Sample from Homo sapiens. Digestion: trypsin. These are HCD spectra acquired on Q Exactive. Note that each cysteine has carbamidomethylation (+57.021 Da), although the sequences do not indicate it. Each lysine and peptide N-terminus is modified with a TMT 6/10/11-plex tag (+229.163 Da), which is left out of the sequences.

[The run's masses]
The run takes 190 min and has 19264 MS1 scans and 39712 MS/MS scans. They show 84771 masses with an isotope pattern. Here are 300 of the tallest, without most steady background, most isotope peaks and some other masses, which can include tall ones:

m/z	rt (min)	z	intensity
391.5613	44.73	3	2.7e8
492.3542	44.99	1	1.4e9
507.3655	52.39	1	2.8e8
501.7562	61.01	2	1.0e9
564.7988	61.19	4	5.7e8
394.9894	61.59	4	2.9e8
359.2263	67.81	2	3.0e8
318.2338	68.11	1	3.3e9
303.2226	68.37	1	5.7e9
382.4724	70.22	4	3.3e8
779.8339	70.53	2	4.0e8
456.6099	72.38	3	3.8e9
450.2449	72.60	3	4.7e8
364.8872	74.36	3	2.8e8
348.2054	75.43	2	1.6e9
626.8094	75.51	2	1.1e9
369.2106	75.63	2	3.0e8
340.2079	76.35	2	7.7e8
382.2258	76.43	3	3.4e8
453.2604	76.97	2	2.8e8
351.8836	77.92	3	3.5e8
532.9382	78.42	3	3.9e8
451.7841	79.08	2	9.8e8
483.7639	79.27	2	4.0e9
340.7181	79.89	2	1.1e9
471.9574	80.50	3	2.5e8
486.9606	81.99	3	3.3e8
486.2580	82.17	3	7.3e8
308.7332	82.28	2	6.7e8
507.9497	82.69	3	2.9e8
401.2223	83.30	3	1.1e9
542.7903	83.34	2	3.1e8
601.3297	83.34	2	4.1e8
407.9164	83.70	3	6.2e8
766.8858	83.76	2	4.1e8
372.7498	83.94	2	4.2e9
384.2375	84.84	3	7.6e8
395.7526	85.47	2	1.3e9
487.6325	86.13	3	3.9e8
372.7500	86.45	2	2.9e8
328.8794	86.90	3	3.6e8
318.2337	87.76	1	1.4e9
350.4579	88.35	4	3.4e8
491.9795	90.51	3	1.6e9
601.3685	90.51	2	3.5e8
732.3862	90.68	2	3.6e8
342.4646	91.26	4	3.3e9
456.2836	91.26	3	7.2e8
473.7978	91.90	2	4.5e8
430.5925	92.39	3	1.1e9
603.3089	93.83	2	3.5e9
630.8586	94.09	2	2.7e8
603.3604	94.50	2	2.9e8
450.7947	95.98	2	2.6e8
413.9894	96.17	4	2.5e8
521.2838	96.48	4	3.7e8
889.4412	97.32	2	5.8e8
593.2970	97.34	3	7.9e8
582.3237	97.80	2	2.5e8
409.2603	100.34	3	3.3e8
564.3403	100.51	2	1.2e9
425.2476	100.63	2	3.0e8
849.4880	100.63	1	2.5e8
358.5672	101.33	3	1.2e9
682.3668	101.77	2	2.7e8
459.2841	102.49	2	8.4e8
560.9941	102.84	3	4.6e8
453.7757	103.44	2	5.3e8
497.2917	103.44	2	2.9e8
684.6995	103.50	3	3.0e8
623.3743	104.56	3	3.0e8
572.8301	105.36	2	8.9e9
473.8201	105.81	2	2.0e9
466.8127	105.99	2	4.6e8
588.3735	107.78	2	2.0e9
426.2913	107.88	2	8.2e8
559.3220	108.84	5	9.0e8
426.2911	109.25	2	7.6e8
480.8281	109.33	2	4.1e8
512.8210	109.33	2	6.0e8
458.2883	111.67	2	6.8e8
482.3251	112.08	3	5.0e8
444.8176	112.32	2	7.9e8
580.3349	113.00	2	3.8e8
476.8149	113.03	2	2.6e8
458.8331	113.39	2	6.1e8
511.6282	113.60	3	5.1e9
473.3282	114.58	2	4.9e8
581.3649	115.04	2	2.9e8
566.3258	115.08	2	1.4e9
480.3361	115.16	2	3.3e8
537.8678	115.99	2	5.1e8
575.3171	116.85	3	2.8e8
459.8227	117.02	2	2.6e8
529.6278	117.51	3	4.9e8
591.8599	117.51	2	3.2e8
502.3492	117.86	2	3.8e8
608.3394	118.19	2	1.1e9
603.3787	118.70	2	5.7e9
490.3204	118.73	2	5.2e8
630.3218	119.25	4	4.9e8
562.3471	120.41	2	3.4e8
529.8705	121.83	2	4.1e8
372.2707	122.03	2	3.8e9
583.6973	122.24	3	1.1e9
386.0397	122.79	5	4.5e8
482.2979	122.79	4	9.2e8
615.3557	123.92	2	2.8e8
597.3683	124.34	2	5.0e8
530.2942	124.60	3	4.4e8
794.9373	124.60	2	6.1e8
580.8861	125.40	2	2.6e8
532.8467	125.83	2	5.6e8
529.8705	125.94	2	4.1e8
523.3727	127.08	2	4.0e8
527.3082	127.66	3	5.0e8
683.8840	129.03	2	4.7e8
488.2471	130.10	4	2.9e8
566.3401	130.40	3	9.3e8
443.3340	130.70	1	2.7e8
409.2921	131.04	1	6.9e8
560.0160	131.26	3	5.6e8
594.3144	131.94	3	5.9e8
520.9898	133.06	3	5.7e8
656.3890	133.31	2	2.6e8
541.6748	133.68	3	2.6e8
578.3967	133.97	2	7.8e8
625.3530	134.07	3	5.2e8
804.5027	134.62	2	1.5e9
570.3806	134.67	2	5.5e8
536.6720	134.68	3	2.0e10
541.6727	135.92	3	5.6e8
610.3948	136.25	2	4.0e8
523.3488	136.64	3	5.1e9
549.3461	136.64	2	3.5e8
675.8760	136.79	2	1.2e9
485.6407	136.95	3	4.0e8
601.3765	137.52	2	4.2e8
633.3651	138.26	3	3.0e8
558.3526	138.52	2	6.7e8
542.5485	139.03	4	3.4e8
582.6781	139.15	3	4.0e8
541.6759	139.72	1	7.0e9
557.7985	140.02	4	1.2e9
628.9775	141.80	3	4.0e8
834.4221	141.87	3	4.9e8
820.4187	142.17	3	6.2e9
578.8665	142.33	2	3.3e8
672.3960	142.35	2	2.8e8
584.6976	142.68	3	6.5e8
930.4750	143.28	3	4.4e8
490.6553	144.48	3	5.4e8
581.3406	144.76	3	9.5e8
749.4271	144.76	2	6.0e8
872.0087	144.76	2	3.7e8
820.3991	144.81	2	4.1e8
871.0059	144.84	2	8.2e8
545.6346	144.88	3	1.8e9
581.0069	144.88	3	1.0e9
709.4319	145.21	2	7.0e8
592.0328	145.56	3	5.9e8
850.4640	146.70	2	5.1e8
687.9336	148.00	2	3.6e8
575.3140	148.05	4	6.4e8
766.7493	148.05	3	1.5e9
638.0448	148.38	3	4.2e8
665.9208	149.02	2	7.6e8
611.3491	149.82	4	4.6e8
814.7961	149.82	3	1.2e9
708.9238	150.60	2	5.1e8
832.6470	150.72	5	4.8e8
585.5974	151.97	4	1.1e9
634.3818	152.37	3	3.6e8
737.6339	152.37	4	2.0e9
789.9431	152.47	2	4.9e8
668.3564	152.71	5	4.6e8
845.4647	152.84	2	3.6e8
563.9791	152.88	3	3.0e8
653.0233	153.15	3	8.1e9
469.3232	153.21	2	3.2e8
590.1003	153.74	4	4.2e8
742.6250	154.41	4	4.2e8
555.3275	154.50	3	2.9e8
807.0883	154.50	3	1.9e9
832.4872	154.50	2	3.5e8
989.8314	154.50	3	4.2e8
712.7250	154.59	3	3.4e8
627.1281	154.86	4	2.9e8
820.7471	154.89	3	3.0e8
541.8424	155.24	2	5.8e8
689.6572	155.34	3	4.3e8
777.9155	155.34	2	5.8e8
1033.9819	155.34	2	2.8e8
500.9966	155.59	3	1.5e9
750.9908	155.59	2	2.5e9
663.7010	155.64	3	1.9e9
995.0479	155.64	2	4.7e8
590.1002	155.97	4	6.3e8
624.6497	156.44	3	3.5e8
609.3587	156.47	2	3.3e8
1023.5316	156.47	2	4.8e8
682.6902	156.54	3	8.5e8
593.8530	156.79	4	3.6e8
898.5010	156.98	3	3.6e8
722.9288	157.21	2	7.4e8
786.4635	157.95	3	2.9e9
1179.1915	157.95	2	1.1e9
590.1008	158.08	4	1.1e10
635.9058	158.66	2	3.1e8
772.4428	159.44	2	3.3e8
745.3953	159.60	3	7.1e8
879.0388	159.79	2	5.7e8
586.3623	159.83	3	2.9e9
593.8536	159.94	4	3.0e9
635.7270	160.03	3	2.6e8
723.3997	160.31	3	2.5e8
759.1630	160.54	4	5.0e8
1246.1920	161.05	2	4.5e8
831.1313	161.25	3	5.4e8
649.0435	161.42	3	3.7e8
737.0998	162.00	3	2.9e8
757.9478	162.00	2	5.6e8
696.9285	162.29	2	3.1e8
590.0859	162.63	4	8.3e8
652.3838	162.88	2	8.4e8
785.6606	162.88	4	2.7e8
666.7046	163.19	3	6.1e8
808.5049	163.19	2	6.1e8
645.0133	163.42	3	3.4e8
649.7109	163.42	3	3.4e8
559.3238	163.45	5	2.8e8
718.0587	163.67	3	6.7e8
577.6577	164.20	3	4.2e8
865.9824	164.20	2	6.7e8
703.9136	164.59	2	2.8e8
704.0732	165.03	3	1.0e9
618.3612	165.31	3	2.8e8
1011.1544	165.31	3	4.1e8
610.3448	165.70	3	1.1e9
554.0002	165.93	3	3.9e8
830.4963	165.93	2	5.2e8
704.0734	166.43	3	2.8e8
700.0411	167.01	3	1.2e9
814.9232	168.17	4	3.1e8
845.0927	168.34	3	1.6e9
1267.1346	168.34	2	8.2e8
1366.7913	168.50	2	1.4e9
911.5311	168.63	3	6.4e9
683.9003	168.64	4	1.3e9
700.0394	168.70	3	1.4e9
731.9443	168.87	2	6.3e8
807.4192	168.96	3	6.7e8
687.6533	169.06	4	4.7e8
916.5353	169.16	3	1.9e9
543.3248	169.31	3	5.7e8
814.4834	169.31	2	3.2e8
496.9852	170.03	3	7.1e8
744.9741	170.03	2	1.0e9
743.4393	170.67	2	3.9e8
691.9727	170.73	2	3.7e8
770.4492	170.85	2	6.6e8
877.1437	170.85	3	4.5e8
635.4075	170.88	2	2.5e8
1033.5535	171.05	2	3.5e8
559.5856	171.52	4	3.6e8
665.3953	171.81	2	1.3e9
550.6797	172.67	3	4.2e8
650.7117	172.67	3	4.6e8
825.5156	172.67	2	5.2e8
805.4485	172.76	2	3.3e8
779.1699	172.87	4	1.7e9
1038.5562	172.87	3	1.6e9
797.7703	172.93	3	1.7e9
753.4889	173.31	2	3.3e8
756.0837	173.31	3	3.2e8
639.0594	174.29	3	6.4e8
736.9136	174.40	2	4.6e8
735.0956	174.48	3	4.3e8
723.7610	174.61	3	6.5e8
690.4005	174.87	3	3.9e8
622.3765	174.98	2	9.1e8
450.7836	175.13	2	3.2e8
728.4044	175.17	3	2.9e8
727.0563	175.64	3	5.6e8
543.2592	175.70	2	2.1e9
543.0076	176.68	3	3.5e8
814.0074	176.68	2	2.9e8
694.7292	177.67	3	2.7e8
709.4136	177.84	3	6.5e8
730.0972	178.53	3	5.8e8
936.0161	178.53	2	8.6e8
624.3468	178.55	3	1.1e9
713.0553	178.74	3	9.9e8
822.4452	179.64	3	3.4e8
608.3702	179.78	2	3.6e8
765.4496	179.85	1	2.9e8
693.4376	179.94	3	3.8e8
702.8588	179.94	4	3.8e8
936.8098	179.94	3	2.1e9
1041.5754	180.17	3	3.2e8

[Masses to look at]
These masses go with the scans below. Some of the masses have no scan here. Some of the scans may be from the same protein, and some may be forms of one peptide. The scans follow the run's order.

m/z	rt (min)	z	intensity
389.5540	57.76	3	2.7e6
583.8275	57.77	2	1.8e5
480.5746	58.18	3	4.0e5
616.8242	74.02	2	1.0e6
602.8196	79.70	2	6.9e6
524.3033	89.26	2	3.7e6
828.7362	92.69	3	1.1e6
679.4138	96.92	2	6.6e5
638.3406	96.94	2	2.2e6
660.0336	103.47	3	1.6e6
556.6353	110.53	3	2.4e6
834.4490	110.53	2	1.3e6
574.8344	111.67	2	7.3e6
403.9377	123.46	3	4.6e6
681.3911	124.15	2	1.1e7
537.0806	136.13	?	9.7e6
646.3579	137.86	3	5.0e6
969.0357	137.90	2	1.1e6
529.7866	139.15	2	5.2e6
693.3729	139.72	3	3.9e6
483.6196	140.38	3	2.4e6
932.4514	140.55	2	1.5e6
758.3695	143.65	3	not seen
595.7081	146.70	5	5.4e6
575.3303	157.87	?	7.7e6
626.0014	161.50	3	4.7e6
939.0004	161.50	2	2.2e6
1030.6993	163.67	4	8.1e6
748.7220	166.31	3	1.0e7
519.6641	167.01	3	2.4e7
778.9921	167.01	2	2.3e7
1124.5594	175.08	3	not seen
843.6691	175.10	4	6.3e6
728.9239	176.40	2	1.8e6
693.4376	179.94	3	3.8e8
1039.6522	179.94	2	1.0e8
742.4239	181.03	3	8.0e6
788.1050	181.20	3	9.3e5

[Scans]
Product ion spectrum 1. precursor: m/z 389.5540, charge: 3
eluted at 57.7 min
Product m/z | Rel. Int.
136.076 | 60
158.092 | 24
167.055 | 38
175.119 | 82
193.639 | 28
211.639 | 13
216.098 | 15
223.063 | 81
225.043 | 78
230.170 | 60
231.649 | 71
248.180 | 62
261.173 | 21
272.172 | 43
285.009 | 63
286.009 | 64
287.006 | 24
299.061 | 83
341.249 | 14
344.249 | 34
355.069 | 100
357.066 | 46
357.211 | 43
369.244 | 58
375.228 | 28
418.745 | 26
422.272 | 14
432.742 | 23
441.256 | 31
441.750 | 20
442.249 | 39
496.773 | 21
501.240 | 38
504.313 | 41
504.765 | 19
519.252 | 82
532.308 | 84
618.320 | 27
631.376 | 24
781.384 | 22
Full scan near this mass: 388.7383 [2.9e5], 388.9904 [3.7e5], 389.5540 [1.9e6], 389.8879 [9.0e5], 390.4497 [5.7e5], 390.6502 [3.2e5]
Identified fragments: 136.076 -> Y immonium, 158.092 -> y1-NH3, 175.119 -> y1, 193.639 -> b1(2+), 230.170 -> tag ion, 432.742 -> b5(2+), 496.773 -> b6(2+), 501.240 -> y4-H2O, 519.252 -> y4, 532.308 -> b2-NH3, 618.320 -> y5, 631.376 -> b3-NH3, 781.384 -> y6
Sequences that fit:
  RYVESQR	almost certain, 99%

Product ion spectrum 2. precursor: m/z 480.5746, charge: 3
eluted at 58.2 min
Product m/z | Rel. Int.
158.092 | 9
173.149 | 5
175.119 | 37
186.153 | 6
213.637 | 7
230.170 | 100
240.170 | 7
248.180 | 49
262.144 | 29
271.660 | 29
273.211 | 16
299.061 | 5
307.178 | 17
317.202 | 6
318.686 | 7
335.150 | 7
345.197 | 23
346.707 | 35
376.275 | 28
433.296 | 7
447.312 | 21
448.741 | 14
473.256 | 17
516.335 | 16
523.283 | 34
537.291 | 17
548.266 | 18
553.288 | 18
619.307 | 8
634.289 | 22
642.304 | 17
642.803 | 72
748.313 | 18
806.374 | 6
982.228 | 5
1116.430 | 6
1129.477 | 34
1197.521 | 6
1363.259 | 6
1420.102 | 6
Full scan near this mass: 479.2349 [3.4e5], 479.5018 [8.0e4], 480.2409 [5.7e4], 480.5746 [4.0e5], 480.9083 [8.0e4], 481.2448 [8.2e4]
Identified fragments: 158.092 -> y1-NH3, 175.119 -> y1, 230.170 -> tag ion, 317.202 -> a1, 335.150 -> y2, 345.197 -> b1, 346.707 -> y3(2+), 473.256 -> b2, 548.266 -> y6(2+), 553.288 -> b5(2+), 748.313 -> b4
Sequences that fit:
  DQCDKCR	highly likely, 85%

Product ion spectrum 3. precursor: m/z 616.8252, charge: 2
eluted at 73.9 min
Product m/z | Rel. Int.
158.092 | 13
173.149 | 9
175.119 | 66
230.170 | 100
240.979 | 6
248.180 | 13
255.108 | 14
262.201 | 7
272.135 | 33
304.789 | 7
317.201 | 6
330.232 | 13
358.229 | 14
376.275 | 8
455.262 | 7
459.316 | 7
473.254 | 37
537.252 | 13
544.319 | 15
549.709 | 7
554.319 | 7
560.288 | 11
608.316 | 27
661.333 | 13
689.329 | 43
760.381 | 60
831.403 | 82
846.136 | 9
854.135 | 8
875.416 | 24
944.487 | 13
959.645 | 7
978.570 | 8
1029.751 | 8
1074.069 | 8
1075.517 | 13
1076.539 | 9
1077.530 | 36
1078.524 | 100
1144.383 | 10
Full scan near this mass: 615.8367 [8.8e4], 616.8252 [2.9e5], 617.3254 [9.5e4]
Identified fragments: 158.092 -> y1-NH3, 175.119 -> y1, 230.170 -> tag ion, 272.135 -> y2-NH3, 330.232 -> a1, 358.229 -> b1, 473.254 -> b2, 544.319 -> y5, 560.288 -> b3, 608.316 -> prec-NH3(2+), 661.333 -> a4, 689.329 -> b4, 831.403 -> b6, 875.416 -> y8, 944.487 -> b7
Sequences that fit:
  QDSEAAINR	almost certain, 99%

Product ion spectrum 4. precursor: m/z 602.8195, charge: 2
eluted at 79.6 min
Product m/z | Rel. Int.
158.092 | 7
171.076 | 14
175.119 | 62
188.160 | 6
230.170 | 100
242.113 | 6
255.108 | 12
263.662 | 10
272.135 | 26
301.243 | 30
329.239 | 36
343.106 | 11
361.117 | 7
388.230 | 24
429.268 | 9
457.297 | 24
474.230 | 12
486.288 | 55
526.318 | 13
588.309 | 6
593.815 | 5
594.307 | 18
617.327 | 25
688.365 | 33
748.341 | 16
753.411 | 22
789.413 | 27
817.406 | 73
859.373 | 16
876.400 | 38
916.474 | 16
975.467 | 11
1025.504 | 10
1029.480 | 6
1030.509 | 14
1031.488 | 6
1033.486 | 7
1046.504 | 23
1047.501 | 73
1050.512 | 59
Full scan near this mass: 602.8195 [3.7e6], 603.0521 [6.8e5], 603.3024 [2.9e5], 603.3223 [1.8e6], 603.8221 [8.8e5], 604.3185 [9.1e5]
Identified fragments: 158.092 -> y1-NH3, 175.119 -> y1, 230.170 -> tag ion, 272.135 -> y2-NH3, 301.243 -> a1, 329.239 -> b1, 343.106 -> int. CAE-H2O, 361.117 -> int. CAE, 388.230 -> y3, 457.297 -> b2, 588.309 -> y5, 593.815 -> prec-H2O(2+), 594.307 -> prec-NH3(2+), 617.327 -> b3, 688.365 -> b4, 748.341 -> y6, 789.413 -> a5, 817.406 -> b5, 859.373 -> y7-NH3, 876.400 -> y7, 916.474 -> b6, 1030.509 -> b7
Sequences that fit:
  VQCAEVNR	almost certain, 99%

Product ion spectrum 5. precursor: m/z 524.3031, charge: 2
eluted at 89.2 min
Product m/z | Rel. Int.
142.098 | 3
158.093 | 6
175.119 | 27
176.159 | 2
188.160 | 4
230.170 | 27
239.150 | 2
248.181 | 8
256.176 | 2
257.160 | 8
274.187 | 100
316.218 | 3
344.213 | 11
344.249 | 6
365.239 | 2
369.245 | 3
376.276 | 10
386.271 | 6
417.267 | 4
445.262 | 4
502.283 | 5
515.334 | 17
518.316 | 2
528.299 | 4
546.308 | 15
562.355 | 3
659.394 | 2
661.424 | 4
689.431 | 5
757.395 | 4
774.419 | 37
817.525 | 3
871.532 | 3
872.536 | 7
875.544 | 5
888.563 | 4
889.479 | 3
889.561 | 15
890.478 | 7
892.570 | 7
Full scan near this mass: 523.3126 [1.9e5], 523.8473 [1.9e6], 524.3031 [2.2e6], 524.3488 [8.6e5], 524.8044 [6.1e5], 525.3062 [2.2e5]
Identified fragments: 158.093 -> y1-NH3, 175.119 -> y1, 230.170 -> tag ion, 256.176 -> y2-H2O, 257.160 -> y2-NH3, 274.187 -> y2, 316.218 -> a1, 344.213 -> b1, 417.267 -> a2, 445.262 -> b2, 518.316 -> a3, 528.299 -> b3-H2O, 546.308 -> b3, 659.394 -> b4, 757.395 -> b5-NH3, 774.419 -> b5
Sequences that fit:
  NTTIDVR	almost certain, 99%

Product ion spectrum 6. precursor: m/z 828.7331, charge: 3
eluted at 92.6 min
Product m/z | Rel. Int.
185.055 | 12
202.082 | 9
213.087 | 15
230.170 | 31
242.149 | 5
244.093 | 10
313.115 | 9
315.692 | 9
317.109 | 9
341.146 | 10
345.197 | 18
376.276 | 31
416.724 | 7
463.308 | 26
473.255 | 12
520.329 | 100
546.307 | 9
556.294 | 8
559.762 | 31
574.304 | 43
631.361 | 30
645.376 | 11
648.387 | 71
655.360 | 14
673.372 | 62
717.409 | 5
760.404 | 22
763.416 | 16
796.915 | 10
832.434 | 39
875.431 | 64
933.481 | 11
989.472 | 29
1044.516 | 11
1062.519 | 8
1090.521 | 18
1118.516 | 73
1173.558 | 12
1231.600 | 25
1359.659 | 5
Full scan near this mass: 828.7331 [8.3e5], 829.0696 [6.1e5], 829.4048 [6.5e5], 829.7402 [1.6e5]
Identified fragments: 202.082 -> int. SN, 230.170 -> tag ion, 242.149 -> int. LQ, 244.093 -> int. NE, 315.692 -> y4-H2O(2+), 317.109 -> int. SDN, 345.197 -> b1, 376.276 -> y1, 416.724 -> y6-NH3(2+), 463.308 -> y2, 473.255 -> b2, 520.329 -> y3, 546.307 -> a3, 556.294 -> b3-H2O, 574.304 -> b3, 631.361 -> y4-NH3, 645.376 -> a4, 648.387 -> y4, 655.360 -> b4-H2O, 673.372 -> b4, 760.404 -> b5, 832.434 -> y6-NH3, 875.431 -> b6, 989.472 -> b7, 1090.521 -> a8, 1118.516 -> b8, 1231.600 -> b9, 1359.659 -> b10
Sequences that fit:
  DQTVSDNELQEM(+15.99)SNQGSK	almost certain, 99%

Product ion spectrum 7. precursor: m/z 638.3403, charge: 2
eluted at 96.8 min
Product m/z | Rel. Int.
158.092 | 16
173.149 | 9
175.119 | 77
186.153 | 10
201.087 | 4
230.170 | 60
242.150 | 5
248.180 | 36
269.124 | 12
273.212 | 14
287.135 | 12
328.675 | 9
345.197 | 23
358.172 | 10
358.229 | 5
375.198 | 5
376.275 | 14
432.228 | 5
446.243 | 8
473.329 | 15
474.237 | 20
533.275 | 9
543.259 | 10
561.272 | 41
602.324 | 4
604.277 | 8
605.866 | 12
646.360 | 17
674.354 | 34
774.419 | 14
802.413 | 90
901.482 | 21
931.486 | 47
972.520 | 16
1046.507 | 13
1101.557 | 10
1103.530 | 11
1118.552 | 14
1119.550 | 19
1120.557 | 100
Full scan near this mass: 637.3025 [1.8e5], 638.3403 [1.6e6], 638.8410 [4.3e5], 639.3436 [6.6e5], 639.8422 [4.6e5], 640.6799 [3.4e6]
Identified fragments: 158.092 -> y1-NH3, 175.119 -> y1, 201.087 -> int. AE, 230.170 -> tag ion, 242.150 -> int. LQ, 287.135 -> y2-NH3, 345.197 -> b1, 358.172 -> y3-NH3, 375.198 -> y3, 446.243 -> a2, 474.237 -> b2, 533.275 -> a3, 543.259 -> b3-H2O, 561.272 -> b3, 602.324 -> y5, 646.360 -> a4, 674.354 -> b4, 774.419 -> a5, 802.413 -> b5, 901.482 -> b6, 931.486 -> y8, 972.520 -> b7, 1101.557 -> b8
Sequences that fit:
  DESLQVAER	almost certain, 99%

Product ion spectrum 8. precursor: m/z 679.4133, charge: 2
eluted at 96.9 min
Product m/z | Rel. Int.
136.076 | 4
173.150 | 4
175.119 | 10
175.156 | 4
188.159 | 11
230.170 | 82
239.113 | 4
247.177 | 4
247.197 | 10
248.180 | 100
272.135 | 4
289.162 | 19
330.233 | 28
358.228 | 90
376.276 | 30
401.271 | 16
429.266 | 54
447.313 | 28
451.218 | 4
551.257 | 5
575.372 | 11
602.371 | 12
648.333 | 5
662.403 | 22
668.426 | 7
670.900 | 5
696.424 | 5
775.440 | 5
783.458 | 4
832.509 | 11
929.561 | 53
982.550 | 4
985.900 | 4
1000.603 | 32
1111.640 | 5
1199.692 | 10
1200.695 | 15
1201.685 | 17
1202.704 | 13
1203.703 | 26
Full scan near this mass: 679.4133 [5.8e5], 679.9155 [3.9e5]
Identified fragments: 230.170 -> tag ion, 330.233 -> a1, 358.228 -> b1, 376.276 -> y1, 401.271 -> a2, 429.266 -> b2, 447.313 -> y2, 575.372 -> y3, 662.403 -> y4, 668.426 -> a5, 670.900 -> prec-NH3(2+), 696.424 -> b5, 783.458 -> b6, 832.509 -> y6, 929.561 -> y7, 982.550 -> b8, 1000.603 -> y8
Sequences that fit:
  QAPGLSQAK	almost certain, 99%

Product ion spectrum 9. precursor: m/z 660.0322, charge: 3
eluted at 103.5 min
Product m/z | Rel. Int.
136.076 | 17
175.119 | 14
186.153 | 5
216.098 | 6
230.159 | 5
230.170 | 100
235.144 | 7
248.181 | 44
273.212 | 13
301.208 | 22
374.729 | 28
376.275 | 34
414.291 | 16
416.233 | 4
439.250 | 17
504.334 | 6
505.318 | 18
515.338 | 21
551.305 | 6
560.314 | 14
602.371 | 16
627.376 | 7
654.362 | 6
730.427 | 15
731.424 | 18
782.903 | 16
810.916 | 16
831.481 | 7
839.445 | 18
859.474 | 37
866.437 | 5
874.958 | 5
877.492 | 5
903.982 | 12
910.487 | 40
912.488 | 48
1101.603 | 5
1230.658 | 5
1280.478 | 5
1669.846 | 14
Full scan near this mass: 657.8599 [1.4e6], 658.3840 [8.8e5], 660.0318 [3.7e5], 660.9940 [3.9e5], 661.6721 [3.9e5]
Identified fragments: 216.098 -> int. SQ, 230.170 -> tag ion, 273.212 -> a1, 301.208 -> b1, 374.729 -> y4(2+), 376.275 -> y1, 414.291 -> b2, 439.250 -> y5(2+), 505.318 -> y2, 515.338 -> b3, 551.305 -> y7-H2O(2+), 560.314 -> y7(2+), 602.371 -> b4, 654.362 -> prec-NH3(3+), 730.427 -> b5, 731.424 -> y4-NH3, 782.903 -> y11(2+), 831.481 -> a6, 839.445 -> y12(2+), 859.474 -> b6, 877.492 -> y5, 1101.603 -> b8
Sequences that fit:
  ALTSQELEESREK	almost certain, 99%

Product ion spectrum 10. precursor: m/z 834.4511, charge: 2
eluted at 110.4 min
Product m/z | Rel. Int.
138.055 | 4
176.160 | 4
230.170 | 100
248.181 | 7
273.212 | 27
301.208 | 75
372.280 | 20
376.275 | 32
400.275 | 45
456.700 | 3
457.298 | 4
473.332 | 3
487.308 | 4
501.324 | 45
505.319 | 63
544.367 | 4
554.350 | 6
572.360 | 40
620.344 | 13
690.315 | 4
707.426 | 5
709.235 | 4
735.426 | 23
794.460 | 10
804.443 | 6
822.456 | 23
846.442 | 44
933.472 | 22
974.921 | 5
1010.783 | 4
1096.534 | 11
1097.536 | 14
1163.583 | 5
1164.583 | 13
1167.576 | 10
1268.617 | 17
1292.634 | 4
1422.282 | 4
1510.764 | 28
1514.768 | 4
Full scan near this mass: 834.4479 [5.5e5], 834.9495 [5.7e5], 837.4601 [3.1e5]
Identified fragments: 230.170 -> tag ion, 273.212 -> a1, 301.208 -> b1, 372.280 -> a2, 376.275 -> y1, 400.275 -> b2, 473.332 -> a3, 487.308 -> y2-H2O, 501.324 -> b3, 505.319 -> y2, 544.367 -> a4, 554.350 -> b4-H2O, 572.360 -> b4, 620.344 -> y3, 707.426 -> a5, 735.426 -> b5, 794.460 -> a6, 804.443 -> b6-H2O, 822.456 -> b6, 846.442 -> y5, 933.472 -> y6, 1096.534 -> y7, 1097.536 -> y7 isotope, 1163.583 -> b9, 1167.576 -> y8, 1268.617 -> y9, 1292.634 -> b10
Sequences that fit:
  AVTAYSPEDEK	almost certain, 99%

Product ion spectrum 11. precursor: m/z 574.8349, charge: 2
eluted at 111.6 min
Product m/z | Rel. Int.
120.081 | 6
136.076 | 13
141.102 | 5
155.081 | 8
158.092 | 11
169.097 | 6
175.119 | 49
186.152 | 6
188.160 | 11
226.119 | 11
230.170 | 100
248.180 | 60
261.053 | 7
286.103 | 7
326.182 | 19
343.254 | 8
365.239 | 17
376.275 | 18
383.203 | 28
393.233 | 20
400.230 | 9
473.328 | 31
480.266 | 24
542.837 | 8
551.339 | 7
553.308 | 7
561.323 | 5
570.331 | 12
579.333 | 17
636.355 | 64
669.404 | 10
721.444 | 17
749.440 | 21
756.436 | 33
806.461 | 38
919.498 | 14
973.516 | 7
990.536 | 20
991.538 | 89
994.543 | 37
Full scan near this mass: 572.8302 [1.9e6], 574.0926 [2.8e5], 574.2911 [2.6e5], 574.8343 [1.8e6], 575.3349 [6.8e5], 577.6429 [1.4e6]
Identified fragments: 136.076 -> Y immonium, 141.102 -> int. PA-CO, 155.081 -> int. GP, 158.092 -> y1-NH3, 169.097 -> int. PA, 175.119 -> y1, 226.119 -> int. GPA, 230.170 -> tag ion, 326.182 -> y3-NH3, 365.239 -> a1, 383.203 -> y4-NH3, 393.233 -> b1, 400.230 -> y4, 480.266 -> b2, 551.339 -> a3, 553.308 -> y6-NH3, 561.323 -> b3-H2O, 570.331 -> y6, 579.333 -> b3, 636.355 -> b4, 669.404 -> y7, 721.444 -> a5, 749.440 -> b5, 756.436 -> y8, 806.461 -> b6
Sequences that fit:
  YSVGIGPAR	almost certain, 99%

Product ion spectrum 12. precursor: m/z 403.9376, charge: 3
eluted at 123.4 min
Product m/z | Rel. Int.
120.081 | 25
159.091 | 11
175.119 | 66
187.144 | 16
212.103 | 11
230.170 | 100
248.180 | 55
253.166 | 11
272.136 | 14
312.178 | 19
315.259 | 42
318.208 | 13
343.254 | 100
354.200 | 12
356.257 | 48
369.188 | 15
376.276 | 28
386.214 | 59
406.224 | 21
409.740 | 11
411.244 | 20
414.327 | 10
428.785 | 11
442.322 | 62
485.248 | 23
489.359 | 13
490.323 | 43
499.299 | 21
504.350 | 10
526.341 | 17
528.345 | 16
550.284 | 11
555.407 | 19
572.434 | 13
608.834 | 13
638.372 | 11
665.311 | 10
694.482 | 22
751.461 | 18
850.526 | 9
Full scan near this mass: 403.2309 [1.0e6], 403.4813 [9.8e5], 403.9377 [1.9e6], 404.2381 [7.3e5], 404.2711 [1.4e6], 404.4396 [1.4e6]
Identified fragments: 175.119 -> y1, 212.103 -> int. PN, 230.170 -> tag ion, 272.136 -> y2-NH3, 315.259 -> a1, 343.254 -> b1, 356.257 -> b4(2+), 369.188 -> y3-NH3, 386.214 -> y3, 414.327 -> a2, 442.322 -> b2, 499.299 -> y4, 555.407 -> b3, 638.372 -> y5-NH3, 694.482 -> b4-NH3, 751.461 -> y6-NH3, 850.526 -> y7-NH3
Sequences that fit:
  LVLRIPNR	almost certain, 99%

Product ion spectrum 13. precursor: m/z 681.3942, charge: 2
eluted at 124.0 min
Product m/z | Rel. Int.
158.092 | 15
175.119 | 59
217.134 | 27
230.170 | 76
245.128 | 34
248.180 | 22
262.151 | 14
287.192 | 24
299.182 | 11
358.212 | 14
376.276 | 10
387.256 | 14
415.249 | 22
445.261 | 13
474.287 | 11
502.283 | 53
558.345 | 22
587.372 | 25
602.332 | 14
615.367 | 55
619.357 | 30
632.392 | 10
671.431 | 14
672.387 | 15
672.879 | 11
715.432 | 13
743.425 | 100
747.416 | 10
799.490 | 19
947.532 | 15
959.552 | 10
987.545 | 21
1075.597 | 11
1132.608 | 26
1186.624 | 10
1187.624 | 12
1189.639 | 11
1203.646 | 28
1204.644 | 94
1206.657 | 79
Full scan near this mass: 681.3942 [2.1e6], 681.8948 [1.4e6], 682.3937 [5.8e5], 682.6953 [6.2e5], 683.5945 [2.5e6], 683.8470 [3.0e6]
Identified fragments: 158.092 -> y1-NH3, 175.119 -> y1, 230.170 -> tag ion, 245.128 -> y2-NH3, 262.151 -> y2, 287.192 -> b1, 358.212 -> y3-NH3, 387.256 -> a2, 415.249 -> b2, 474.287 -> a3, 502.283 -> b3, 587.372 -> a4, 602.332 -> y5-NH3, 615.367 -> b4, 619.357 -> y5, 672.387 -> prec-H2O(2+), 672.879 -> prec-NH3(2+), 715.432 -> a5, 743.425 -> b5, 747.416 -> y6, 947.532 -> y8, 959.552 -> a7, 987.545 -> b7, 1075.597 -> y9
Sequences that fit:
  GQSIQPFISR	highly likely, 90%

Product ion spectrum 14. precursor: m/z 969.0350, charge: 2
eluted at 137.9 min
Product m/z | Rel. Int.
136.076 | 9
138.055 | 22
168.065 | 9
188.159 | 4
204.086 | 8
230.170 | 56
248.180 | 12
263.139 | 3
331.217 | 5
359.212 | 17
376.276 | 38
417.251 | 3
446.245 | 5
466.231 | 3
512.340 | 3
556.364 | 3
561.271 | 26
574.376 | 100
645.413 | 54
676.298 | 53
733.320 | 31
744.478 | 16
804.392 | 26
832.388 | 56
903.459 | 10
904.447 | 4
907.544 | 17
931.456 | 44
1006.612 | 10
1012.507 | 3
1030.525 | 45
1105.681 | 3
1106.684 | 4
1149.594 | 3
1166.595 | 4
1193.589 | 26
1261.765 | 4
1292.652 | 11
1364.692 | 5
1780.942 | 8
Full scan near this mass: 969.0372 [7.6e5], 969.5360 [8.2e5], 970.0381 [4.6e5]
Identified fragments: 136.076 -> Y immonium, 230.170 -> tag ion, 263.139 -> int. VY, 331.217 -> a1, 359.212 -> b1, 376.276 -> y1, 446.245 -> b2, 556.364 -> y3-H2O, 561.271 -> b3, 574.376 -> y3, 645.413 -> y4, 676.298 -> b4, 733.320 -> b5, 744.478 -> y5, 804.392 -> a6, 832.388 -> b6, 903.459 -> a7, 907.544 -> y6, 931.456 -> b7, 1006.612 -> y7, 1012.507 -> b8-H2O, 1030.525 -> b8, 1105.681 -> y8, 1106.684 -> y8 isotope, 1193.589 -> b9, 1261.765 -> y10, 1292.652 -> b10
Sequences that fit:
  ESDDGVVVYVAPTK	almost certain, 99%

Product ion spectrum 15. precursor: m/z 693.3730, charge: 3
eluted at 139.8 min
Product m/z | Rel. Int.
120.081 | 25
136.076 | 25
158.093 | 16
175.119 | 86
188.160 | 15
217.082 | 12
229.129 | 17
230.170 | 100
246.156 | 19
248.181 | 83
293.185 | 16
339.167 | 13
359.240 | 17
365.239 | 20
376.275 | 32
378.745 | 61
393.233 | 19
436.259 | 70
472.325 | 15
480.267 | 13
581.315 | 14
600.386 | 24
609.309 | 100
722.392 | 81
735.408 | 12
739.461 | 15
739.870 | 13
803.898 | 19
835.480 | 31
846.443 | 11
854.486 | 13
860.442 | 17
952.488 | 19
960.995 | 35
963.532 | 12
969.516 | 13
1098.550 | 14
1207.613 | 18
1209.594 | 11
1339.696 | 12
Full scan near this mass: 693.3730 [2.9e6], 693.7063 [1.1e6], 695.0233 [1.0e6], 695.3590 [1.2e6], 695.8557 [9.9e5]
Identified fragments: 136.076 -> Y immonium, 158.093 -> y1-NH3, 175.119 -> y1, 217.082 -> int. SE, 229.129 -> y2-NH3, 230.170 -> tag ion, 246.156 -> y2, 359.240 -> y3, 365.239 -> a1, 378.745 -> y6(2+), 393.233 -> b1, 436.259 -> y7(2+), 472.325 -> y4, 480.267 -> b2, 581.315 -> a3, 600.386 -> y5, 609.309 -> b3, 722.392 -> b4, 735.408 -> y12(2+), 739.461 -> y6-NH3, 739.870 -> b10(2+), 803.898 -> b11(2+), 835.480 -> b5, 854.486 -> y7-NH3, 860.442 -> b12(2+), 963.532 -> b6, 969.516 -> y8-NH3, 1098.550 -> y9-NH3, 1207.613 -> b8, 1339.696 -> y11-NH3
Sequences that fit:
  YSELLQEDDRQLIAR	almost certain, 99%

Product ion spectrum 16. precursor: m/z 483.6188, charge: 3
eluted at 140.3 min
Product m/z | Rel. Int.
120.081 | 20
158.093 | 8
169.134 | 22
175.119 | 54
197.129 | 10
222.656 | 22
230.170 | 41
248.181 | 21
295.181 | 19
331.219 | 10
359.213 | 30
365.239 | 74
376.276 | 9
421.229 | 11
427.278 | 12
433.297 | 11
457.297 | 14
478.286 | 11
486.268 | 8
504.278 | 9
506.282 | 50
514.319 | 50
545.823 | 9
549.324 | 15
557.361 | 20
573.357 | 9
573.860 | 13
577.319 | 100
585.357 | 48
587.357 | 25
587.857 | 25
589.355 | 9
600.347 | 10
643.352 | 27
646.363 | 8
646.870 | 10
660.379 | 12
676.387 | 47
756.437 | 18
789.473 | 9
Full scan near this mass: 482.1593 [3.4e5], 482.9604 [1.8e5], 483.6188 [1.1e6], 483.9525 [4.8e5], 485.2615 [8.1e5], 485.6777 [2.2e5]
Identified fragments: 120.081 -> F immonium, 158.093 -> y1-NH3, 175.119 -> y1, 222.656 -> y3(2+), 230.170 -> tag ion, 331.219 -> y2, 359.213 -> b1, 427.278 -> y3-NH3, 478.286 -> a2, 486.268 -> int. SELR, 506.282 -> b2, 545.823 -> y9(2+), 549.324 -> a3, 577.319 -> b3, 643.352 -> y5-NH3, 660.379 -> y5, 676.387 -> b4, 756.437 -> y6-NH3, 789.473 -> b5
Sequences that fit:
  EFAVLSELRR	almost certain, 99%

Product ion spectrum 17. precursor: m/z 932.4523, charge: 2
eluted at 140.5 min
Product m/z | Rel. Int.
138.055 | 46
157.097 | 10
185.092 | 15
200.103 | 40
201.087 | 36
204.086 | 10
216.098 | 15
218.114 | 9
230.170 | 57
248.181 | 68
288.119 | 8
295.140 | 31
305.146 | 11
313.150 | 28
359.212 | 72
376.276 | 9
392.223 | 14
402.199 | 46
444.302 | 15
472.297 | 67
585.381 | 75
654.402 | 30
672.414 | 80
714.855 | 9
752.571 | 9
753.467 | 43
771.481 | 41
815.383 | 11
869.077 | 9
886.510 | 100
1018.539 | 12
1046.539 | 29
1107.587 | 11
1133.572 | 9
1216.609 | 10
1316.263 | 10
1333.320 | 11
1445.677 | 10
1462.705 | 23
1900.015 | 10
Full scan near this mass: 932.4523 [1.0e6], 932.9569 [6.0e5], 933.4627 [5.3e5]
Identified fragments: 157.097 -> int. PS-CO, 185.092 -> int. PS, 200.103 -> y2-H2O, 201.087 -> y2-NH3, 216.098 -> int. TN, 218.114 -> y2, 230.170 -> tag ion, 288.119 -> y3-NH3, 295.140 -> int. PSQ-H2O, 305.146 -> y3, 313.150 -> int. PSQ, 359.212 -> b1, 402.199 -> y4, 444.302 -> a2, 472.297 -> b2, 585.381 -> b3, 654.402 -> b4-H2O, 672.414 -> b4, 753.467 -> b5-H2O, 771.481 -> b5, 886.510 -> b6, 1018.539 -> a7, 1046.539 -> b7, 1133.572 -> b8, 1216.609 -> b9-H2O, 1445.677 -> b11-NH3, 1462.705 -> b11
Sequences that fit:
  EILSVDCSTNNPSQA	almost certain, 99%

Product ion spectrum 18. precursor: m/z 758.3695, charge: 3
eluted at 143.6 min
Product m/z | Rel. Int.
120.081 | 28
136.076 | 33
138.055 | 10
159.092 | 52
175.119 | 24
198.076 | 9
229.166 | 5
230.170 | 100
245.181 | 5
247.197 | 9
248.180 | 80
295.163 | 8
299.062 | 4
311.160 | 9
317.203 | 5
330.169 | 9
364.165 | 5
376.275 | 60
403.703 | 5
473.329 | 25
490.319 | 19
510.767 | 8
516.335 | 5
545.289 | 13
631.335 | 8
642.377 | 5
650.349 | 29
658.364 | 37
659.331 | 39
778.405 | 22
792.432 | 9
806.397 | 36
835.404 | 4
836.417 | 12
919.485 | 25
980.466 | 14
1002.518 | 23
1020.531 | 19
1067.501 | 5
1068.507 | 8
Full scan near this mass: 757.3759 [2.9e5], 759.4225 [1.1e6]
Identified fragments: 120.081 -> F immonium, 159.092 -> W immonium, 230.170 -> tag ion, 317.203 -> b1, 376.275 -> y1, 490.319 -> y2, 545.289 -> b3, 631.335 -> a4, 650.349 -> y3, 659.331 -> b4, 778.405 -> a5, 806.397 -> b5, 919.485 -> b6, 980.466 -> y6, 1002.518 -> b7-H2O, 1020.531 -> b7, 1067.501 -> y7
Sequences that fit:
  SNNNFLTWSSNECNK	almost certain, 99%

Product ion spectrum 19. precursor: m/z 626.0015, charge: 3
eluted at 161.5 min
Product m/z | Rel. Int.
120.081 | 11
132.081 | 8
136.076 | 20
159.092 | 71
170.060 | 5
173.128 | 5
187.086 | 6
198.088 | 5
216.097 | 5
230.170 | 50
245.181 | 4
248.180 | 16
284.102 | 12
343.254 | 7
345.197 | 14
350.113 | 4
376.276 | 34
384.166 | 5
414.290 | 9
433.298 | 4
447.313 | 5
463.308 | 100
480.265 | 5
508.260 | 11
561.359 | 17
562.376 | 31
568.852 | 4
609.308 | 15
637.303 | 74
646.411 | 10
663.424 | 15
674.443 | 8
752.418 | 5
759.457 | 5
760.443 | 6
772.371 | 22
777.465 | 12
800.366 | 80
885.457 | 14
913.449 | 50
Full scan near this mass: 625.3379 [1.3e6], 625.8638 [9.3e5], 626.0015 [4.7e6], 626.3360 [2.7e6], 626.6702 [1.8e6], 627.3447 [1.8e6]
Identified fragments: 136.076 -> Y immonium, 159.092 -> W immonium, 198.088 -> int. NT-H2O, 216.097 -> int. NT, 230.170 -> tag ion, 345.197 -> b1, 376.276 -> y1, 463.308 -> y2, 480.265 -> a2, 508.260 -> b2, 562.376 -> y3, 609.308 -> a3, 637.303 -> b3, 663.424 -> y4, 759.457 -> y5-H2O, 760.443 -> y5-NH3, 772.371 -> a4, 777.465 -> y5, 800.366 -> b4, 885.457 -> a5, 913.449 -> b5
Sequences that fit:
  DYEYLWNTVSK	almost certain, 99%

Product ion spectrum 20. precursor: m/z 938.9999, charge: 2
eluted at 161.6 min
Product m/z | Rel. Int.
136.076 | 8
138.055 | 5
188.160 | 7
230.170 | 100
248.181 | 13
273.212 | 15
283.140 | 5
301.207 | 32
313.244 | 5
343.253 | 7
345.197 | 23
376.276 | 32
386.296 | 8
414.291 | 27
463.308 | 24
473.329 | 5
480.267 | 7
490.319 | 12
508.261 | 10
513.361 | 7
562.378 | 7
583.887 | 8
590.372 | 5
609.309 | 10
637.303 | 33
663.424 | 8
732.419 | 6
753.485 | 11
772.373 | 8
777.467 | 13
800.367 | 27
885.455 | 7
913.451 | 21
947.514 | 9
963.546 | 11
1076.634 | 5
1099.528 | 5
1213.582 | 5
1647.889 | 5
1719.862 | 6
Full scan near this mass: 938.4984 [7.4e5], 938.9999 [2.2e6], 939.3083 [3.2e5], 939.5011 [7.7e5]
Identified fragments: 136.076 -> Y immonium, 230.170 -> tag ion, 345.197 -> b1, 376.276 -> y1, 463.308 -> y2, 480.267 -> a2, 508.261 -> b2, 562.378 -> y3, 609.309 -> a3, 637.303 -> b3, 663.424 -> y4, 772.373 -> a4, 777.467 -> y5, 800.367 -> b4, 885.455 -> a5, 913.451 -> b5, 963.546 -> y6, 1076.634 -> y7, 1099.528 -> b6, 1213.582 -> b7
Sequences that fit:
  DYEYLWNTVSK as its M+1 isotope	almost certain, 99%

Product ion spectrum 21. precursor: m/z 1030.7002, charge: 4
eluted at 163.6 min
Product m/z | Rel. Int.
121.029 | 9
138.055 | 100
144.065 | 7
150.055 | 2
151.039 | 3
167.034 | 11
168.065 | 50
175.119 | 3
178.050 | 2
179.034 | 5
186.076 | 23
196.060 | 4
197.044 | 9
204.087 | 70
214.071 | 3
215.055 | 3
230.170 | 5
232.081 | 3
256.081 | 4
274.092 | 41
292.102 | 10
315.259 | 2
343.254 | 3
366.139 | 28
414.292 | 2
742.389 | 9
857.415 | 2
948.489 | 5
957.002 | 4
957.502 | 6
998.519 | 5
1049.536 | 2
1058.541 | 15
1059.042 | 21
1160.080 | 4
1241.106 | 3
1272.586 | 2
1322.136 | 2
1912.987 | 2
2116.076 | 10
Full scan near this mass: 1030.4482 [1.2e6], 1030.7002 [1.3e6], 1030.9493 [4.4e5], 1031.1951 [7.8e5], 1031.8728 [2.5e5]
Identified fragments: 138.055 -> HexNAc fragment oxonium, 144.065 -> HexNAc fragment oxonium, 168.065 -> HexNAc-2H2O oxonium, 175.119 -> y1, 186.076 -> HexNAc-H2O oxonium, 204.087 -> HexNAc oxonium, 230.170 -> tag ion, 274.092 -> NeuAc-H2O oxonium, 292.102 -> NeuAc oxonium, 315.259 -> a1, 343.254 -> b1, 366.139 -> HexHexNAc oxonium, 414.292 -> b2, 742.389 -> y5, 857.415 -> y6, 957.002 -> Y0(2+), 957.502 -> Y0(2+) isotope, 1058.541 -> Y1(2+), 1059.042 -> Y1(2+) isotope, 1160.080 -> Y2(2+), 1241.106 -> Y3(2+), 1272.586 -> y10, 1322.136 -> Y4(2+), 1912.987 -> Y0, 2116.076 -> Y1
Sequences that fit:
  LAN(+2204.77)LTQGEDQYYLR as its M+2 isotope	highly likely, 90%

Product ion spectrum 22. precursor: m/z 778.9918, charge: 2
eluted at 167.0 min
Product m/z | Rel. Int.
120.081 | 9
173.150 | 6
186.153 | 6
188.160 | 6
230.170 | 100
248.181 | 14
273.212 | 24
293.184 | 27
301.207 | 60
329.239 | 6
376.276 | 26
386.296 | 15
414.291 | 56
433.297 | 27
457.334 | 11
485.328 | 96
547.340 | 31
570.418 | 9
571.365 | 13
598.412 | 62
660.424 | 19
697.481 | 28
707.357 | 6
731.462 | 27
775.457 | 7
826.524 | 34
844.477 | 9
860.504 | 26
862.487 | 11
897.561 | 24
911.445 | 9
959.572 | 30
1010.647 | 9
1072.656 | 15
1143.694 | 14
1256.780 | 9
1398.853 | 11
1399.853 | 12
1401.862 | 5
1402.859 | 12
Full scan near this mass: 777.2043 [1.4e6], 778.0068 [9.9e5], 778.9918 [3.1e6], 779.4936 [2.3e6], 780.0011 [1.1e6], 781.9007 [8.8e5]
Identified fragments: 230.170 -> tag ion, 273.212 -> a1, 301.207 -> b1, 376.276 -> y1, 386.296 -> a2, 414.291 -> b2, 433.297 -> y2, 457.334 -> a3, 485.328 -> b3, 547.340 -> y3, 570.418 -> a4, 598.412 -> b4, 660.424 -> y4, 697.481 -> b5, 731.462 -> y5, 826.524 -> b6, 860.504 -> y6, 897.561 -> b7, 959.572 -> y7, 1010.647 -> b8, 1072.656 -> y8, 1143.694 -> y9, 1256.780 -> y10
Sequences that fit:
  ALAIVEALNGK	almost certain, 99%

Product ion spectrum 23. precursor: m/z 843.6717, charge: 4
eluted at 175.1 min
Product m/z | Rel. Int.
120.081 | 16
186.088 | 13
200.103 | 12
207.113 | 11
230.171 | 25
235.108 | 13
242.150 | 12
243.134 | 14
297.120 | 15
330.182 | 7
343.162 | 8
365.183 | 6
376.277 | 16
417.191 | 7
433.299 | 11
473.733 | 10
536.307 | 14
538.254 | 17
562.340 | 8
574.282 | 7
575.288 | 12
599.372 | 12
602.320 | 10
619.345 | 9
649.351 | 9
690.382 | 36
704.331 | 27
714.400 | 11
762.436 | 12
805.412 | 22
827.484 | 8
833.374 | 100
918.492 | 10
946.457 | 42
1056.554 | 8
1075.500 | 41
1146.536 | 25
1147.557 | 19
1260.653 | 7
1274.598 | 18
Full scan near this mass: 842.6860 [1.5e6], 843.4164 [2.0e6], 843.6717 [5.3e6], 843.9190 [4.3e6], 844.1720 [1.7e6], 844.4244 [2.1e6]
Identified fragments: 120.081 -> F immonium, 186.088 -> int. QG, 200.103 -> int. AQ, 207.113 -> int. SF-CO, 230.171 -> tag ion, 235.108 -> int. SF, 242.150 -> int. QI, 243.134 -> int. EL, 343.162 -> int. LND, 376.277 -> y1, 536.307 -> y2, 575.288 -> b3, 619.345 -> y3-CH4SO, 690.382 -> y4-CH4SO, 704.331 -> b4, 805.412 -> y5-CH4SO, 833.374 -> b5, 918.492 -> y6-CH4SO, 946.457 -> b6, 1075.500 -> b7, 1146.536 -> b8, 1147.557 -> y8-CH4SO, 1260.653 -> y9-CH4SO, 1274.598 -> b9
Sequences that fit:
  ESEEELEAQISFLQGQLNDLDAM(+15.99)CK	highly likely, 90%

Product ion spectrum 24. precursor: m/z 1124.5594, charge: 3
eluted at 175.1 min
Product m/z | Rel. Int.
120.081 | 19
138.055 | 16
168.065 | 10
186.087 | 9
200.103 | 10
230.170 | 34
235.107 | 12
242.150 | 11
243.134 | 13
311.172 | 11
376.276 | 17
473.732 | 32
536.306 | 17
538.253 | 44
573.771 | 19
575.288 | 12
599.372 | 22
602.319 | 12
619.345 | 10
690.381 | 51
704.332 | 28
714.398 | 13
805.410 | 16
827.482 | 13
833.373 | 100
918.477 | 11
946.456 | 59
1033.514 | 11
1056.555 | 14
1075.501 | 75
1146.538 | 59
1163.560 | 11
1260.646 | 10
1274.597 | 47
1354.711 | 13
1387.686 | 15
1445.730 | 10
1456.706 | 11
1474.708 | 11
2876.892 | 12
Same neutral mass as scan 23, in a different charge state and at about the same time. Recurring here: that scan's b4, b5, b6, b7, b8, b9, y1 and y2.
Identified fragments: 120.081 -> F immonium, 186.087 -> int. QG, 200.103 -> int. AQ, 230.170 -> tag ion, 235.107 -> int. SF, 242.150 -> int. QI, 243.134 -> int. EL, 376.276 -> y1, 536.306 -> y2, 575.288 -> b3, 619.345 -> y3-CH4SO, 690.381 -> y4-CH4SO, 704.332 -> b4, 805.410 -> y5-CH4SO, 833.373 -> b5, 946.456 -> b6, 1033.514 -> y7-CH4SO, 1075.501 -> b7, 1146.538 -> b8, 1260.646 -> y9-CH4SO, 1274.597 -> b9, 1387.686 -> b10, 1445.730 -> y11-CH4SO, 1456.706 -> b11-H2O, 1474.708 -> b11
Sequences that fit:
  ESEEELEAQISFLQGQLNDLDAM(+15.99)CK	highly likely, 90%

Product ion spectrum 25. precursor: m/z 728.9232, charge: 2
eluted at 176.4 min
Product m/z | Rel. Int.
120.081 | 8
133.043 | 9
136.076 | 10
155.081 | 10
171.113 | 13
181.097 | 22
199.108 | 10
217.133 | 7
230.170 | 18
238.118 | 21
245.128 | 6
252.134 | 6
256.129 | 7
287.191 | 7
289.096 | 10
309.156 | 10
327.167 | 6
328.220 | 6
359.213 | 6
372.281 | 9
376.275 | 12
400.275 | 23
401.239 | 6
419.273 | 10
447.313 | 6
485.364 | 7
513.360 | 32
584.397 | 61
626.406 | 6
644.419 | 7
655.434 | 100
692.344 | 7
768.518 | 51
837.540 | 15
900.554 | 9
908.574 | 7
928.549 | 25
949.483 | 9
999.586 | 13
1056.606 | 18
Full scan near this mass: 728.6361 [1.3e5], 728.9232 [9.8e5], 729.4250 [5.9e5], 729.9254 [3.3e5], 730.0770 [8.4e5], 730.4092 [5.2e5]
Identified fragments: 133.043 -> C(cam) immonium, 155.081 -> int. GP, 171.113 -> int. PT-CO, 181.097 -> int. PT-H2O, 199.108 -> int. PT, 230.170 -> tag ion, 238.118 -> int. GPT-H2O, 256.129 -> int. GPT, 287.191 -> b1, 289.096 -> int. CAG, 327.167 -> int. AGPT, 372.281 -> a2, 400.275 -> b2, 401.239 -> y4, 485.364 -> a3, 513.360 -> b3, 584.397 -> b4, 655.434 -> b5, 768.518 -> b6, 900.554 -> a7, 928.549 -> b7, 999.586 -> b8, 1056.606 -> b9
Sequences that fit:
  GLIAAICAGPTAL	almost certain, 99%

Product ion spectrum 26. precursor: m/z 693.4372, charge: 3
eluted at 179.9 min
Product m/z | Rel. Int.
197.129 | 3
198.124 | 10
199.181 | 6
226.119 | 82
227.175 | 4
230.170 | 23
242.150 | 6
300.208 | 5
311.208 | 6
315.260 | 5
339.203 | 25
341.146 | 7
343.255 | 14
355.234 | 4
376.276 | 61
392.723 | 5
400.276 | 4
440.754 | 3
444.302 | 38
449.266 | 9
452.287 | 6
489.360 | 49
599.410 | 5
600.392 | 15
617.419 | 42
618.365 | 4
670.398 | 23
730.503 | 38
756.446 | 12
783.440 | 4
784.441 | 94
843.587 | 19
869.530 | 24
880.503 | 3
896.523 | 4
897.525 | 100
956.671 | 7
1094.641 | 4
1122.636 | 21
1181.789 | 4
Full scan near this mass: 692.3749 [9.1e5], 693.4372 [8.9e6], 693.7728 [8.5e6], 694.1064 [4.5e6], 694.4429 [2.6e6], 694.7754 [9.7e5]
Identified fragments: 198.124 -> int. PQ-CO, 199.181 -> int. IL-CO, 226.119 -> int. PQ, 227.175 -> int. IL, 230.170 -> tag ion, 242.150 -> int. QI, 315.260 -> a1, 339.203 -> int. LPQ, 341.146 -> int. PEN, 343.255 -> b1, 355.234 -> int. QIL, 376.276 -> y1, 444.302 -> b2, 452.287 -> int. LPQI, 489.360 -> y2, 599.410 -> y3-H2O, 600.392 -> y3-NH3, 617.419 -> y3, 670.398 -> b4, 730.503 -> y4, 756.446 -> a5, 784.441 -> b5, 843.587 -> y5, 869.530 -> a6, 880.503 -> b6-NH3, 897.525 -> b6, 956.671 -> y6, 1094.641 -> a8, 1122.636 -> b8, 1181.789 -> y8
Sequences that fit:
  ITPENLPQILLQLK	almost certain, 99%

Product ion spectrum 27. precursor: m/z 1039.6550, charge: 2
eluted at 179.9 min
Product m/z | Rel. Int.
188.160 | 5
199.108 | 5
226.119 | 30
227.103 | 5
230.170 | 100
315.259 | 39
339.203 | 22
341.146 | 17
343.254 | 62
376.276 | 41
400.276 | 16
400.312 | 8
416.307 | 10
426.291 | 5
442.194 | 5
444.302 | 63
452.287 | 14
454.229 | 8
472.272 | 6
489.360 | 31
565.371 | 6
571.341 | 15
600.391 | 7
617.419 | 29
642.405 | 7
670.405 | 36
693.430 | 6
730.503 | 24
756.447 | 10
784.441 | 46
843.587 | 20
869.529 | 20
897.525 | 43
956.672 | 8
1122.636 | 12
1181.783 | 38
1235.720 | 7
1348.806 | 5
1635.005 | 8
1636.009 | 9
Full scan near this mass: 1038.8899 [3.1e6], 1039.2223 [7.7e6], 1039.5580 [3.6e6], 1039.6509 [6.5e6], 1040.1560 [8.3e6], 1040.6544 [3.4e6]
The same neutral mass as scan 26, at another charge and at about the same time. Shared peaks include scan 26's b8, y1, y2, y3, y4, y5, y6 and y8.
Identified fragments: 199.108 -> int. TP, 226.119 -> int. PQ, 227.103 -> int. PE, 230.170 -> tag ion, 315.259 -> a1, 339.203 -> int. LPQ, 341.146 -> int. PEN, 343.254 -> b1, 376.276 -> y1, 416.307 -> a2, 426.291 -> b2-H2O, 442.194 -> int. TPEN, 444.302 -> b2, 452.287 -> int. LPQI, 454.229 -> int. PENL, 489.360 -> y2, 565.371 -> int. PQILL, 600.391 -> y3-NH3, 617.419 -> y3, 693.430 -> int. PQILLQ, 730.503 -> y4, 756.447 -> a5, 784.441 -> b5, 843.587 -> y5, 869.529 -> a6, 897.525 -> b6, 956.672 -> y6, 1122.636 -> b8, 1181.783 -> y8, 1235.720 -> b9, 1348.806 -> b10, 1635.005 -> y12, 1636.009 -> y12 isotope
Sequences that fit:
  ITPENLPQILLQLK	almost certain, 99%

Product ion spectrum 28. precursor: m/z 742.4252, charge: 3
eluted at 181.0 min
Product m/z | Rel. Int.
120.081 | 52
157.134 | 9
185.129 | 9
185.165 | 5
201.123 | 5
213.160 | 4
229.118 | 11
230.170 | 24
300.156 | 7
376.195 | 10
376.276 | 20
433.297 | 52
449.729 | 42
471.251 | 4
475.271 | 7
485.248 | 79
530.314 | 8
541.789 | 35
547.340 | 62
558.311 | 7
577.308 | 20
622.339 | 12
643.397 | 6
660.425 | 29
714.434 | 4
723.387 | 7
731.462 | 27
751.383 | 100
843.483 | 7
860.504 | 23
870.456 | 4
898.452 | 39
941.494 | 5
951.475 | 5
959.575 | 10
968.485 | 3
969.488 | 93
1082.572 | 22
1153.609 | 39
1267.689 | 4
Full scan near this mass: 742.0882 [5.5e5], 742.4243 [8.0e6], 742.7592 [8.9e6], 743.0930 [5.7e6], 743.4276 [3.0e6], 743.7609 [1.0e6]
Compared with scan 22, this peptide measures about 668.28 Da heavier. Recurring here: scan 22's y1, y2, y3, y4, y5, y6 and y7. Shifted by that mass: scan 22's b1 to 969.488 (b7 here), b2 to 1082.572 (b8 here), b3 to 1153.609 (b9 here).
Identified fragments: 120.081 -> F immonium, 157.134 -> int. AL-CO, 185.129 -> int. AL, 185.165 -> int. IV-CO, 201.123 -> int. VE-CO, 213.160 -> int. IV, 229.118 -> int. VE, 230.170 -> tag ion, 300.156 -> int. VEA, 376.276 -> y1, 433.297 -> y2, 475.271 -> b3, 530.314 -> y3-NH3, 547.340 -> y3, 622.339 -> b4, 643.397 -> y4-NH3, 660.425 -> y4, 714.434 -> y5-NH3, 723.387 -> a5, 731.462 -> y5, 751.383 -> b5, 843.483 -> y6-NH3, 860.504 -> y6, 870.456 -> a6, 898.452 -> b6, 941.494 -> a7, 951.475 -> b7-H2O, 959.575 -> y7, 969.488 -> b7, 1082.572 -> b8, 1153.609 -> b9
Sequences that fit:
  GTSFEFALAIVEALNGK	almost certain, 99%

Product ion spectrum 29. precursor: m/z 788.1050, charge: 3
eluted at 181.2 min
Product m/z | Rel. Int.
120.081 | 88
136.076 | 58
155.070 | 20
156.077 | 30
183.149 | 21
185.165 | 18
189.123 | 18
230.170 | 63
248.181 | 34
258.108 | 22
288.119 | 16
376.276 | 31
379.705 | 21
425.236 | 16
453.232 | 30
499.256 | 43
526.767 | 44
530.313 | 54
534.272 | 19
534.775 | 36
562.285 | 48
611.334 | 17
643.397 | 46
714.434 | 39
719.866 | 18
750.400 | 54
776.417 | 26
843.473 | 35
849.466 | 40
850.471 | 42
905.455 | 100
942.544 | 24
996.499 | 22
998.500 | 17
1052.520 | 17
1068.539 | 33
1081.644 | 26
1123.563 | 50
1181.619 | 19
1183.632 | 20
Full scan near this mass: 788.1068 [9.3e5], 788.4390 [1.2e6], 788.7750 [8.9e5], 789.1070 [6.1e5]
Identified fragments: 120.081 -> F immonium, 230.170 -> tag ion, 376.276 -> y1, 530.313 -> y3, 611.334 -> b5-H2O, 643.397 -> y4, 714.434 -> y5, 776.417 -> b6, 843.473 -> y6, 905.455 -> b7, 942.544 -> y7, 1052.520 -> b8, 1123.563 -> b9
Sequences that fit:
  GPGTSFEFALAIVEALN(-17.03)GK	more likely than not, 75%

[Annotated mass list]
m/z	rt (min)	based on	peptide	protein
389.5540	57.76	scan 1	RYVESQR	FMO5
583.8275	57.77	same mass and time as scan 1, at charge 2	RYVESQR	FMO5
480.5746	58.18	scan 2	DQCDKCR	CLU
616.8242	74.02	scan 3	QDSEAAINR	FTH1
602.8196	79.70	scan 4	VQCAEVNR	GOLGA3
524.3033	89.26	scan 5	NTTIDVR	DDX60
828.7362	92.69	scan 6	DQTVSDNELQEM(+15.99)SNQGSK	CLU
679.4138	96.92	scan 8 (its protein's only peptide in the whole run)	QAPGLSQAK	SUGP2 (rests on one peptide)
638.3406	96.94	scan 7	DESLQVAER	CLU
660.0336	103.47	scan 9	ALTSQELEESREK	GOLGA3
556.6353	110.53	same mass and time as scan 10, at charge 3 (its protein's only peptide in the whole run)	AVTAYSPEDEK	KIAA0513 (rests on one peptide)
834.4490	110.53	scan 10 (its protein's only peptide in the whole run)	AVTAYSPEDEK	KIAA0513 (rests on one peptide)
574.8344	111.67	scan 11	YSVGIGPAR	DDX60
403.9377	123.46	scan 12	LVLRIPNR	MATR3
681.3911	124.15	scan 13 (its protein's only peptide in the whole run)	GQSIQPFISR	COL4A5 (rests on one peptide)
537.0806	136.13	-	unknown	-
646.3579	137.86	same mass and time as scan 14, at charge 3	ESDDGVVVYVAPTK	DDX60
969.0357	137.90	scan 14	ESDDGVVVYVAPTK	DDX60
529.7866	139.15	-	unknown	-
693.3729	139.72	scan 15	YSELLQEDDRQLIAR	DDX60
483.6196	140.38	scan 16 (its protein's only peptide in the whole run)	EFAVLSELRR	RGL2 (rests on one peptide)
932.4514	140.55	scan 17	EILSVDCSTNNPSQA	CLU
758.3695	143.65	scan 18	SNNNFLTWSSNECNK	REG4
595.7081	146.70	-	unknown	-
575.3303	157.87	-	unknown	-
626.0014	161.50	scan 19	DYEYLWNTVSK	DDX60
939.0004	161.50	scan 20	DYEYLWNTVSK as its M+1 isotope	DDX60
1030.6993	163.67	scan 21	LAN(+2204.77)LTQGEDQYYLR as its M+2 isotope	CLU
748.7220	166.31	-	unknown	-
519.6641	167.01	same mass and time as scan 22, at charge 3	ALAIVEALNGK	PARK7
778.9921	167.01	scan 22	ALAIVEALNGK	PARK7
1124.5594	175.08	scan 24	ESEEELEAQISFLQGQLNDLDAM(+15.99)CK	TBC1D5
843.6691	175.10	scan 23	ESEEELEAQISFLQGQLNDLDAM(+15.99)CK	TBC1D5
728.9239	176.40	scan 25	GLIAAICAGPTAL	PARK7
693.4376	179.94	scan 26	ITPENLPQILLQLK	MATR3
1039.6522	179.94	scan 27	ITPENLPQILLQLK	MATR3
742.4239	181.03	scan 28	GTSFEFALAIVEALNGK	PARK7
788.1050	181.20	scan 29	GPGTSFEFALAIVEALN(-17.03)GK (uncertain)	PARK7, if the peptide is right

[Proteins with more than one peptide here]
- Scans 2, 6, 7, 17 and 21: 5 peptides of Clusterin (CLU, P10909). These scans cover residues 23-40, 300-321, 328-336 and 372-385 of its 449 residues.
- Scans 4 and 9: 2 peptides of Golgin subfamily A member 3 (GOLGA3, Q08378). These scans cover residues 43-50 and 1070-1082 of its 1498 residues.
- Scans 5, 11, 14, 15, 19 and 20: 5 peptides of Probable ATP-dependent RNA helicase DDX60 (DDX60, Q8IY21). These scans cover residues 114-120, 407-417, 683-697, 729-737 and 805-818 of its 1712 residues.
- Scans 12, 26 and 27: 2 peptides of Matrin-3 (MATR3, P43243). These scans cover residues 133-146 and 575-582 of its 847 residues.
- Scans 22, 25 and 28: 3 peptides of Parkinson disease protein 7 (PARK7, Q99497). These scans cover residues 100-112 and 159-175 of its 189 residues. Scan 29 may belong here too.